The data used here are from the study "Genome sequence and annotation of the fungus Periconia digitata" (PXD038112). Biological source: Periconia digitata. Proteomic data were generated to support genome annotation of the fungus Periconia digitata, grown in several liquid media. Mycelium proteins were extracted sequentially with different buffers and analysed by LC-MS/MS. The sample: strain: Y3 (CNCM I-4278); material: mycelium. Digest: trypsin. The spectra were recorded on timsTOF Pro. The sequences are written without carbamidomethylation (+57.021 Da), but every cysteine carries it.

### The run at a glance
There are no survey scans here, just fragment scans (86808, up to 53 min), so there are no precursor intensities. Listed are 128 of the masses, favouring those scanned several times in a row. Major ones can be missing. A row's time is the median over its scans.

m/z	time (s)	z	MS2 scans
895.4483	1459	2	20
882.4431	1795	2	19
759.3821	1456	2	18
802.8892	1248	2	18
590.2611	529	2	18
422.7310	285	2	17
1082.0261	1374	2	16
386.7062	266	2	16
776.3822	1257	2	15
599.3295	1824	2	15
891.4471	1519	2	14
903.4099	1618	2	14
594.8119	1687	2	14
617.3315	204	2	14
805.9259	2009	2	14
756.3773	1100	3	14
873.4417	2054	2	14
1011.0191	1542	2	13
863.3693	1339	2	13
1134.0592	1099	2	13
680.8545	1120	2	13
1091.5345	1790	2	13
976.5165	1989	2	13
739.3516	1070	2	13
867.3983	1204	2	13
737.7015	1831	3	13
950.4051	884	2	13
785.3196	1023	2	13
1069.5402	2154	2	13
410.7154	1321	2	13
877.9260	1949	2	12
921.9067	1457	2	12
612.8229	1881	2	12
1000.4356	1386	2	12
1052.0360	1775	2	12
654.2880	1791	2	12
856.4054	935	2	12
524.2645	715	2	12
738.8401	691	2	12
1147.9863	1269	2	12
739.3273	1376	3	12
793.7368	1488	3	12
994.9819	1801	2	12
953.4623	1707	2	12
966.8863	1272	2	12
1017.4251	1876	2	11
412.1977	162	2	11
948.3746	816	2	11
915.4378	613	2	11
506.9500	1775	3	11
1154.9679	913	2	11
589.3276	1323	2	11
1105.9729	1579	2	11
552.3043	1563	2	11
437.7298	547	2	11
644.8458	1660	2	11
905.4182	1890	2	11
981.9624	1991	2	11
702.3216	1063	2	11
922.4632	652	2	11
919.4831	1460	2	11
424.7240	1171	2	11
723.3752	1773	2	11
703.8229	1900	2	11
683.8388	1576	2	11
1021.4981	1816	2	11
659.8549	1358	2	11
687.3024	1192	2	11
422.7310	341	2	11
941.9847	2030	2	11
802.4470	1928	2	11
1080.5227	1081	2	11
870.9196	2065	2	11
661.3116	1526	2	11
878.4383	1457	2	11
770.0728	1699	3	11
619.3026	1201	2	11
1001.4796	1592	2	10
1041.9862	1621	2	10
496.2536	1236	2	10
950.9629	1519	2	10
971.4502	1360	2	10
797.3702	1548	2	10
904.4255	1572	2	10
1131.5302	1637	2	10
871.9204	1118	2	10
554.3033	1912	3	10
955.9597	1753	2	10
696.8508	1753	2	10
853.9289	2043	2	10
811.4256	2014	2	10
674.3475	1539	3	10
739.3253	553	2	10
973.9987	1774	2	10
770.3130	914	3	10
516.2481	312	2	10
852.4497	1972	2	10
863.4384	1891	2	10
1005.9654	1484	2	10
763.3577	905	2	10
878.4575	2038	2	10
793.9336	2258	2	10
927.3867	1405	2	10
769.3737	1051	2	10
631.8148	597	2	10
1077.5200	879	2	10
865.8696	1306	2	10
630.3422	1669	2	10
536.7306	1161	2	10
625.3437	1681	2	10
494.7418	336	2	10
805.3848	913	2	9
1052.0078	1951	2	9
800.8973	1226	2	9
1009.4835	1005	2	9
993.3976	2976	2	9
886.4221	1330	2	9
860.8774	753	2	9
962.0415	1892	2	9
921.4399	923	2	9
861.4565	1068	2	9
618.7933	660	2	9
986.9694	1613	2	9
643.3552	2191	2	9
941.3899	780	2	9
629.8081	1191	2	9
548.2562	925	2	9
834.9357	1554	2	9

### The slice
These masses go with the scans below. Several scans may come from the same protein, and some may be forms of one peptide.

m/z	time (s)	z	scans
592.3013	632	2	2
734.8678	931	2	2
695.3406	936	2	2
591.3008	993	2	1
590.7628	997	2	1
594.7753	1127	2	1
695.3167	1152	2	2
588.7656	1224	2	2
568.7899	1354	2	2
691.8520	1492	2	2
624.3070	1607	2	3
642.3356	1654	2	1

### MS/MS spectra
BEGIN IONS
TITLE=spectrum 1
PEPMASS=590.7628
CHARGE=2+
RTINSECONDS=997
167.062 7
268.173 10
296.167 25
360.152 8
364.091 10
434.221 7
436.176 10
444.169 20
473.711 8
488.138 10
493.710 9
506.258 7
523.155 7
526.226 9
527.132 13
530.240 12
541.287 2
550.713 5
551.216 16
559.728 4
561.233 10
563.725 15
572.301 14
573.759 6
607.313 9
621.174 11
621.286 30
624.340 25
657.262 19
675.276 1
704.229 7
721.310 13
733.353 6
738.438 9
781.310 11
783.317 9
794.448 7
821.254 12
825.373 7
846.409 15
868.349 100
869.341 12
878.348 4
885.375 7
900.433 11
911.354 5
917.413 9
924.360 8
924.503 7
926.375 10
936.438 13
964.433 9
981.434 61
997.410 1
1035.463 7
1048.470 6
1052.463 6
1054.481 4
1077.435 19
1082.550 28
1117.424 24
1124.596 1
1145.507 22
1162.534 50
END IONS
Peak assignments: 506.258 y4 | 621.286 y5 | 781.310 y6 | 868.349 y7 | 981.434 y8 | 1052.463 y9 | 675.276 b6 | 657.262 b6-H2O | 869.341 b8-H2O | 360.152 PDF internal
Proposed sequence: QALSCDPDFK
Certainty: very high

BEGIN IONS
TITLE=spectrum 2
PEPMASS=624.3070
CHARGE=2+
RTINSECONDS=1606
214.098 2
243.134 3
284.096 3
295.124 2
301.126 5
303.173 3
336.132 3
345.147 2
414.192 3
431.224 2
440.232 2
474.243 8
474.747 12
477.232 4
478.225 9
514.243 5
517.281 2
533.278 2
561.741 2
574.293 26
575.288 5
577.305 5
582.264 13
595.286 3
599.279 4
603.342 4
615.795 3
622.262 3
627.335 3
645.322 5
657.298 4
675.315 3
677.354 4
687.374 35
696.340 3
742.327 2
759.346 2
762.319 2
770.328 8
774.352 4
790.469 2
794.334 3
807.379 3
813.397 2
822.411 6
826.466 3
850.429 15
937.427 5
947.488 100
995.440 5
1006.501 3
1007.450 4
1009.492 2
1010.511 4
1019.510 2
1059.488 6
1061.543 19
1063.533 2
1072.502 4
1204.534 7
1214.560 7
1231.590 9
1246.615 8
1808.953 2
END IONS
Peak assignments: 303.173 y2 | 517.281 y4 | 574.293 y5 | 687.374 y6 | 850.429 y7 | 947.488 y8 | 474.243 y8²⁺ | 1061.543 y9 | 301.126 b2 | 284.096 b2-NH3 | 657.298 b5-NH3 | 813.397 b7-NH3 | 615.795 parent-NH3²⁺ | 431.224 PYLG internal | 645.322 PYLGVD internal
Proposed sequence: WNPYLGVDQR
Certainty: very high

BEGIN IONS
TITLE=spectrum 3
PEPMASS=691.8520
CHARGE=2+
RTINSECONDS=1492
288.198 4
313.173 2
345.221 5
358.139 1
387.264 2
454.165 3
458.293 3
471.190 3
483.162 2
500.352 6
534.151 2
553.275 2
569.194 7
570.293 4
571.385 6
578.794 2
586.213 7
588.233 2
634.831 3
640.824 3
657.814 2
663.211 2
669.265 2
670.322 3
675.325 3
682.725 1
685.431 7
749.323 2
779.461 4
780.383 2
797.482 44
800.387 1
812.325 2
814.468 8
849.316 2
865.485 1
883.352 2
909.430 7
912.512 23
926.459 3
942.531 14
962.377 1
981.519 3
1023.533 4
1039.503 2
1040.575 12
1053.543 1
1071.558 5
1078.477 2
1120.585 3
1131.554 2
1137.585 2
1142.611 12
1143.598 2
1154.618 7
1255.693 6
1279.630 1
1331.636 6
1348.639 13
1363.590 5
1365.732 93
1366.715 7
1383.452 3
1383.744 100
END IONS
Peak assignments: 288.198 y2 | 387.264 y3 | 500.352 y4 | 571.385 y5 | 797.482 y7 | 912.512 y8 | 1040.575 y9 | 1154.618 y10 | 634.831 y11²⁺ | 471.190 b4 | 586.213 b5 | 812.325 b7 | 883.352 b8 | 779.461 y7-H2O | 1023.533 y9-NH3 | 1137.585 y10-NH3 | 454.165 b4-NH3 | 569.194 b5-NH3 | 1078.477 b10-NH3
Proposed sequence: NNNQDPEALVLR
Certainty: very high

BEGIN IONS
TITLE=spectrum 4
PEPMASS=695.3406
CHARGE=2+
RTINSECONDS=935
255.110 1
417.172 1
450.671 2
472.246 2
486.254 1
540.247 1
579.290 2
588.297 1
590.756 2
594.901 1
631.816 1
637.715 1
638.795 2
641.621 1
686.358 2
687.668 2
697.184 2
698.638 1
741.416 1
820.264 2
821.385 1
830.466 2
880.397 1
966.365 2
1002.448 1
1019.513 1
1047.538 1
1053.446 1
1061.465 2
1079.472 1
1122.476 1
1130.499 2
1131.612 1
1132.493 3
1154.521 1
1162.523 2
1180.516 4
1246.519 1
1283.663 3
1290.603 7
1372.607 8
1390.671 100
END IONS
Peak assignments: 830.466 y7 | 588.297 y10²⁺ | 1290.603 y11 | 1130.499 b10 | 486.254 y4-H2O | 741.416 y6-H2O | 579.290 y10-H2O²⁺
Proposed sequence: VDEDTAVRDELK
Certainty: moderate

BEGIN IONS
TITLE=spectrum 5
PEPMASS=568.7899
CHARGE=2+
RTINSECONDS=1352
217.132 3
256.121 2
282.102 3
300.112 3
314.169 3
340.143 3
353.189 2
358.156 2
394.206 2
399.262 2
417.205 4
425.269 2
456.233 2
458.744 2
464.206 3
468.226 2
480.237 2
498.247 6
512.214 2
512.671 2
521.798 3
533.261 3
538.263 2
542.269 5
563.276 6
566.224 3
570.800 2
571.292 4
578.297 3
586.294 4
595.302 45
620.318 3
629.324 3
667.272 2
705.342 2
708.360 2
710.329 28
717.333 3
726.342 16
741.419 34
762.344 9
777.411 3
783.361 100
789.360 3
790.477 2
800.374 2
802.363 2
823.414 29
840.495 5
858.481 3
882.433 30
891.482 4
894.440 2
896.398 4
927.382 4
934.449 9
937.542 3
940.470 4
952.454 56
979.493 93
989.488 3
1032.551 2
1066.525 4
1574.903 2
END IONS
Peak assignments: 498.247 y4 | 595.302 y5 | 710.329 y6 | 823.414 y7 | 952.454 y8 | 314.169 b3 | 542.269 b5 | 480.237 y4-H2O | 934.449 y8-H2O | 708.360 b7-H2O | 358.156 ELD internal
Proposed sequence: ALELDPSYTK
Certainty: very high

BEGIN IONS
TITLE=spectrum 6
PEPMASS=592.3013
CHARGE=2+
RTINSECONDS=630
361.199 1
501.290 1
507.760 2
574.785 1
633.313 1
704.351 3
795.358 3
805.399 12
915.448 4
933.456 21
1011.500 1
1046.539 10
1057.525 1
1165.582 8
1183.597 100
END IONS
Peak assignments: 633.313 y5 | 704.351 y6 | 805.399 y7 | 933.456 y8 | 1046.539 y9 | 795.358 b7 | 915.448 y8-H2O | 361.199 b3-H2O | 1183.597 parent
Proposed sequence: HLQTAEDTLR
Certainty: very high

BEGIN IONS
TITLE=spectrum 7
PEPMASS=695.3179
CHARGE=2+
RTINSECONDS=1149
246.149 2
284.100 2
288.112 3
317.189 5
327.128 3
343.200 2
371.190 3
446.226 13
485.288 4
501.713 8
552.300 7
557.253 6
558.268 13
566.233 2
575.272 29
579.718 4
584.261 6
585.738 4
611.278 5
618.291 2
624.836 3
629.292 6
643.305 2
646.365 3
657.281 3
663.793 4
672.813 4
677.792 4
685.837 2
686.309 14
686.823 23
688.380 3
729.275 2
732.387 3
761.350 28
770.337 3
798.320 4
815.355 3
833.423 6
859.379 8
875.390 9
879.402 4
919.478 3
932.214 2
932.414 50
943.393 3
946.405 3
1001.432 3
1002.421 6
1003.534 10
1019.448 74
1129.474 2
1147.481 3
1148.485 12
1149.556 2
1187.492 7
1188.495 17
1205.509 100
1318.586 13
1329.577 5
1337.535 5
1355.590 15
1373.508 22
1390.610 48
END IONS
Peak assignments: 246.149 y2 | 317.189 y3 | 446.226 y4 | 575.272 y5 | 761.350 y6 | 875.390 y7 | 932.414 y8 | 1019.448 y9 | 1148.485 y10 | 1205.509 y11 | 1318.586 y12 | 371.190 b4 | 629.292 b7 | 815.355 b8 | 557.253 y5-H2O | 1001.432 y9-H2O | 1002.421 y9-NH3 | 501.713 y9-NH3²⁺ | 566.233 y10-NH3²⁺ | 1187.492 y11-H2O | 1188.495 y11-NH3 | 611.278 b7-H2O | 686.309 parent-H2O²⁺
Proposed sequence: ALGESGNWEEAAR
Certainty: very high

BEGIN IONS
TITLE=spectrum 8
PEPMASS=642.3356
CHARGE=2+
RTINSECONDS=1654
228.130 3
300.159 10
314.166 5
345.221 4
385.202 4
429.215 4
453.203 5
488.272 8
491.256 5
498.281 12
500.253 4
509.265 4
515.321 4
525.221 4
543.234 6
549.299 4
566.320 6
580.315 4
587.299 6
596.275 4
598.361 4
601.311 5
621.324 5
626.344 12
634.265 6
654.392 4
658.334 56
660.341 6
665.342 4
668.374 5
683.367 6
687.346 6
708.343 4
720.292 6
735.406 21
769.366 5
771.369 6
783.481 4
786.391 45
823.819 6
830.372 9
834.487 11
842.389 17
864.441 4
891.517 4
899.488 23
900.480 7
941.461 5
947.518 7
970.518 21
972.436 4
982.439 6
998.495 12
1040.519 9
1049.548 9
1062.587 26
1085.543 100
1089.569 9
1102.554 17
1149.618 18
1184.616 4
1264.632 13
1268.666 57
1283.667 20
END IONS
Peak assignments: 601.311 y5 | 658.334 y6 | 786.391 y7 | 899.488 y8 | 970.518 y9 | 1085.543 y10 | 1184.616 y11 | 314.166 b3 | 385.202 b4 | 498.281 b5 | 626.344 b6 | 683.367 b7 | 1040.519 b10 | 769.366 y7-NH3 | 1283.667 parent
Proposed sequence: VVDALQGLEDPK
Certainty: very high

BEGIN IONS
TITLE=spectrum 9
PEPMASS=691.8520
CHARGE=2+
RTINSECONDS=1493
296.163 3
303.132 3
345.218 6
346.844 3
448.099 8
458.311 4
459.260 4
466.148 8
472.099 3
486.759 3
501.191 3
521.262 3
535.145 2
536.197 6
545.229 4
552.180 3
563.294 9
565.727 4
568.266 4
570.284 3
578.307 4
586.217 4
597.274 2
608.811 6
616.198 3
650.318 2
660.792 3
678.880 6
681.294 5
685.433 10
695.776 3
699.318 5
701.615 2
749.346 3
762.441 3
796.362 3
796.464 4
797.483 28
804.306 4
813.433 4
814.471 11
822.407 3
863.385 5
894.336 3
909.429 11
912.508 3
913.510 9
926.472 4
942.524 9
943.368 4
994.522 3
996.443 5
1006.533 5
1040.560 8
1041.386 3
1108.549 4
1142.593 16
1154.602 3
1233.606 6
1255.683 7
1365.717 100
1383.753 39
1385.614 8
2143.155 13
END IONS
Same precursor as scan 3 and at about the same time. The peaks in common include that scan's b5, y7, y8, y9 and y10.
Peak assignments: 797.483 y7 | 912.508 y8 | 1040.560 y9 | 1154.602 y10 | 586.217 b5 | 996.443 b9
Proposed sequence: NNNQDPEALVLR
Certainty: high

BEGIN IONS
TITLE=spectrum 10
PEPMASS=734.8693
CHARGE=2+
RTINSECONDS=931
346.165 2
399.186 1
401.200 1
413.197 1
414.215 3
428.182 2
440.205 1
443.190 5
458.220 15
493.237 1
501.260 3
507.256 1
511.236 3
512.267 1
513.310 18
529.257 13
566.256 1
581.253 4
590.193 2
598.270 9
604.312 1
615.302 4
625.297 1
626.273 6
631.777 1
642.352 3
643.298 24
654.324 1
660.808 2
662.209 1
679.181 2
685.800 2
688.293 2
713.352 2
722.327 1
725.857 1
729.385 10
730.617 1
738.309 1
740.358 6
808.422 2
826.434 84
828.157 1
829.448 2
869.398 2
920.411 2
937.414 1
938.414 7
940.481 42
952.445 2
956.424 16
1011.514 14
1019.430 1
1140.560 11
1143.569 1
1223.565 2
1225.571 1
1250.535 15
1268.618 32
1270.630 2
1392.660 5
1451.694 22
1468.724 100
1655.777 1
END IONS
Peak assignments: 513.310 y5 | 642.352 y6 | 729.385 y7 | 826.434 y8 | 940.481 y9 | 1011.514 y10 | 1140.560 y11 | 1268.618 y12 | 458.220 b4 | 529.257 b5 | 643.298 b6 | 740.358 b7 | 956.424 b9 | 1223.565 b12 | 808.422 y8-H2O | 440.205 b4-H2O | 625.297 b6-H2O | 626.273 b6-NH3 | 938.414 b9-H2O | 501.260 a5 | 615.302 a6 | 725.857 parent-H2O²⁺ | 1468.724 parent
Proposed sequence: SIQEANPSEPGIAR
Certainty: very high

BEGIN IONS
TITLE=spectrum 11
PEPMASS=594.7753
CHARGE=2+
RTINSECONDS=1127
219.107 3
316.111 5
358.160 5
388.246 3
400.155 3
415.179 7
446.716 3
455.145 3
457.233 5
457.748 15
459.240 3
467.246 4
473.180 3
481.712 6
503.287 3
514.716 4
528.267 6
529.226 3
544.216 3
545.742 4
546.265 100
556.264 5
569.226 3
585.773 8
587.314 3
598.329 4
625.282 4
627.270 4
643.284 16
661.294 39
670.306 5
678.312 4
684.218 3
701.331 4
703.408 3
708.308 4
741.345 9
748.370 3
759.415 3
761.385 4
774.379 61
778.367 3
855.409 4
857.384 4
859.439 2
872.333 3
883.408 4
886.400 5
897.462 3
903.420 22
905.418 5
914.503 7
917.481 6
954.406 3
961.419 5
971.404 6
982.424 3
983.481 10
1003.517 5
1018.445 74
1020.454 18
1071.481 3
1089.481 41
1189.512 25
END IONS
Peak assignments: 546.265 y5 | 661.294 y6 | 774.379 y7 | 903.420 y8 | 1018.445 y9 | 1089.481 y10 | 415.179 b4 | 528.267 b5 | 643.284 b6 | 886.400 y8-NH3 | 1071.481 y10-H2O | 625.282 b6-H2O | 585.773 parent-H2O²⁺ | 316.111 ADE internal | 358.160 DEL internal
Proposed sequence: VADELDPGNMK
Certainty: very high

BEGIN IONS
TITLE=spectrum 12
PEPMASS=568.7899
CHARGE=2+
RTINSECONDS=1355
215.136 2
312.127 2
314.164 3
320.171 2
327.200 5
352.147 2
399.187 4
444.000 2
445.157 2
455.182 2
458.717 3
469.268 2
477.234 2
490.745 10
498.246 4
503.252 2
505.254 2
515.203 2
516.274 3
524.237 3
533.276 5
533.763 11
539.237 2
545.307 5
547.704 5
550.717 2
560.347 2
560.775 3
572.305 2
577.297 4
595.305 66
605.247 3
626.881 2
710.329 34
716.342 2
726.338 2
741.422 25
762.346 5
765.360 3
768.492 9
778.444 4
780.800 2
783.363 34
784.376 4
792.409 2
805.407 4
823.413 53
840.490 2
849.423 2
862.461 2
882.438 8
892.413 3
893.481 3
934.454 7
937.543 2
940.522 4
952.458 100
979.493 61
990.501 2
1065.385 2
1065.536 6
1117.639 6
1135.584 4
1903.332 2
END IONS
The same precursor as scan 5 and at about the same time. The peaks in common include scan 5's b3, y4, y5, y6, y7 and y8.
Peak assignments: 498.246 y4 | 595.305 y5 | 710.329 y6 | 823.413 y7 | 952.458 y8 | 1065.536 y9 | 533.276 y9²⁺ | 314.164 b3 | 577.297 y5-H2O | 805.407 y7-H2O | 934.454 y8-H2O | 352.147 SYT internal
Proposed sequence: ALELDPSYTK
Certainty: very high

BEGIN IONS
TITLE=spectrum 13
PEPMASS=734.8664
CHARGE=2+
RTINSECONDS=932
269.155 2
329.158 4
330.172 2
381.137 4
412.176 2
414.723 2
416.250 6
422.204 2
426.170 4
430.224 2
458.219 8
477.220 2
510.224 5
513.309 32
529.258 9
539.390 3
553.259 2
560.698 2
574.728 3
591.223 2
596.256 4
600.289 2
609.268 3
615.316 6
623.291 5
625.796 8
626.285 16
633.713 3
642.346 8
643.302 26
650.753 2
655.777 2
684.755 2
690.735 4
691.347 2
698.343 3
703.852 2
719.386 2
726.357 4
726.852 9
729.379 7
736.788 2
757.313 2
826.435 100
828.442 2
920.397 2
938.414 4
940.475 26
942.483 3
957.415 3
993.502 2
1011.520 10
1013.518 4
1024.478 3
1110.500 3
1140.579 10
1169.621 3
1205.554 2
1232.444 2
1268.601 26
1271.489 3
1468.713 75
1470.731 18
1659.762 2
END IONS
Same precursor as scan 10 and at about the same time. The peaks in common include scan 10's y5, y6, y7, y8, y9, y10, y11 and y12.
Peak assignments: 416.250 y4 | 513.309 y5 | 642.346 y6 | 729.379 y7 | 826.435 y8 | 940.475 y9 | 1011.520 y10 | 1140.579 y11 | 1268.601 y12 | 691.347 y13²⁺ | 458.219 b4 | 529.258 b5 | 643.302 b6 | 1110.500 b11 | 993.502 y10-H2O | 625.796 y12-H2O²⁺ | 626.285 b6-NH3 | 938.414 b9-H2O | 1205.554 b12-H2O | 430.224 a4 | 726.357 parent-NH3²⁺ | 412.176 EANP internal
Proposed sequence: SIQEANPSEPGIAR
Certainty: very high

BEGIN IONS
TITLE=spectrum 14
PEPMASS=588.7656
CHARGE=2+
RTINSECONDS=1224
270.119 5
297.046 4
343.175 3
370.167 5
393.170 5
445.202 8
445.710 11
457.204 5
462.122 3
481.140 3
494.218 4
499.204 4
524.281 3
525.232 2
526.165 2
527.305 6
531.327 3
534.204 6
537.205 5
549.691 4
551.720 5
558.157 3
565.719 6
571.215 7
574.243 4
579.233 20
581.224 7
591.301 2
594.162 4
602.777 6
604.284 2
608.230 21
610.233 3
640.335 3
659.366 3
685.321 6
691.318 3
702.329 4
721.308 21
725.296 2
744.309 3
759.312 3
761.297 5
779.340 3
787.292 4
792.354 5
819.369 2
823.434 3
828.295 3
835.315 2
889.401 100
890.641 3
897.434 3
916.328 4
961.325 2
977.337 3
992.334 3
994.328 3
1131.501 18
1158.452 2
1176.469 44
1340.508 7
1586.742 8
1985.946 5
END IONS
Peak assignments: 537.205 y4 | 608.230 y5 | 721.308 y6 | 792.354 y7 | 889.401 y8 | 445.202 y8²⁺ | 640.335 b6 | 270.119 b2-H2O | 462.122 ADCD internal
Proposed sequence: WTPAIADCDK
Certainty: very high

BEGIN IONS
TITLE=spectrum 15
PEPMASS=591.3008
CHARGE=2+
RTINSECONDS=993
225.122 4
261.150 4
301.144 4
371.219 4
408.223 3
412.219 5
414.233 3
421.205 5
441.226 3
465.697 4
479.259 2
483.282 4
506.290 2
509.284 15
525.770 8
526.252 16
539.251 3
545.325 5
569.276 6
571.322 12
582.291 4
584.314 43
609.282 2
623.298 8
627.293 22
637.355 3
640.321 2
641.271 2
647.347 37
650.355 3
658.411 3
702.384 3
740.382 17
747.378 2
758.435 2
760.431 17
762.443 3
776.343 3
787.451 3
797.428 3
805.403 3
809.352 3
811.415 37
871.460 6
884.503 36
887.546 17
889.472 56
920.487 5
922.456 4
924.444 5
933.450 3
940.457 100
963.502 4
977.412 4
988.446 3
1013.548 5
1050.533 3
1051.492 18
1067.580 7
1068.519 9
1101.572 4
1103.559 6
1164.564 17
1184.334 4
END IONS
Peak assignments: 627.293 y5 | 740.382 y6 | 811.415 y7 | 940.457 y8 | 1068.519 y9 | 609.282 y5-H2O | 922.456 y8-H2O | 1051.492 y9-NH3 | 526.252 y9-NH3²⁺ | 225.122 b2-NH3 | 582.291 parent-H2O²⁺
Proposed sequence: IQEAIDTYTK
Certainty: very high
Likely co-fragmented peptide: YKELPAAFGGK (2+), giving 408.223 y4 | 421.205 b3 | 479.259 y5 | 647.347 y7 | 760.431 y8 | 889.472 y9 | 920.487 b8

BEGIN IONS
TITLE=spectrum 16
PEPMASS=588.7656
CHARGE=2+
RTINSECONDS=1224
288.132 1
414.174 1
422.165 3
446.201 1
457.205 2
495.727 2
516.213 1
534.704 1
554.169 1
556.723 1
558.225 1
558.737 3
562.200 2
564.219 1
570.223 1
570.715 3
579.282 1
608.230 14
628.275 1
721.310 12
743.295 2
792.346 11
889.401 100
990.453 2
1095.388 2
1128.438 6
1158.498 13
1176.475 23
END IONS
The same precursor as scan 14 and at about the same time. Recurring here: scan 14's y5, y6, y7 and y8.
Peak assignments: 422.165 y3 | 608.230 y5 | 721.310 y6 | 792.346 y7 | 889.401 y8 | 990.453 y9 | 495.727 y9²⁺ | 288.132 b2 | 628.275 PAIADC internal
Proposed sequence: WTPAIADCDK
Certainty: very high

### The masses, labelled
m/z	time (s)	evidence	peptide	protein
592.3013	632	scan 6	HLQTAEDTLR	J domain-containing protein (A0A9W4UBD0)
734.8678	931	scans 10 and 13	SIQEANPSEPGIAR	J domain-containing protein (A0A9W4UBD0)
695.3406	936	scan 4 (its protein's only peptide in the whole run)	VDEDTAVRDELK (uncertain)	Translin (A0A9W4UT46), if the peptide is right (rests on one peptide)
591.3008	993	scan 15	IQEAIDTYTK	J domain-containing protein (A0A9W4UBD0)
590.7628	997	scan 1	QALSCDPDFK	J domain-containing protein (A0A9W4UBD0)
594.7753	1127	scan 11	VADELDPGNMK	J domain-containing protein (A0A9W4UBD0)
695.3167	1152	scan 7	ALGESGNWEEAAR	J domain-containing protein (A0A9W4UBD0)
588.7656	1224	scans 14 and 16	WTPAIADCDK	J domain-containing protein (A0A9W4UBD0)
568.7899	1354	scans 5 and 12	ALELDPSYTK	J domain-containing protein (A0A9W4UBD0)
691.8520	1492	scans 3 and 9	NNNQDPEALVLR	J domain-containing protein (A0A9W4UBD0)
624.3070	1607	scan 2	WNPYLGVDQR	Small ribosomal subunit protein mS29 (A0A9W4XS69)
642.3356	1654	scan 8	VVDALQGLEDPK	Small ribosomal subunit protein mS29 (A0A9W4XS69)

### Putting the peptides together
- Scans 1, 3, 5, 6, 7, 9, 10, 11, 12, 13, 14, 15 and 16: 9 peptides of J domain-containing protein (PDIGIT_LOCUS6225, A0A9W4UBD0). These scans cover residues 241-251, 292-301, 360-371, 390-399, 427-436, 465-484, 492-504 and 508-521 of its 680 residues.
- Scans 2 and 8: 2 peptides of Small ribosomal subunit protein mS29 (PDIGIT_LOCUS14828, A0A9W4XS69). These scans cover residues 400-421 of its 484 residues.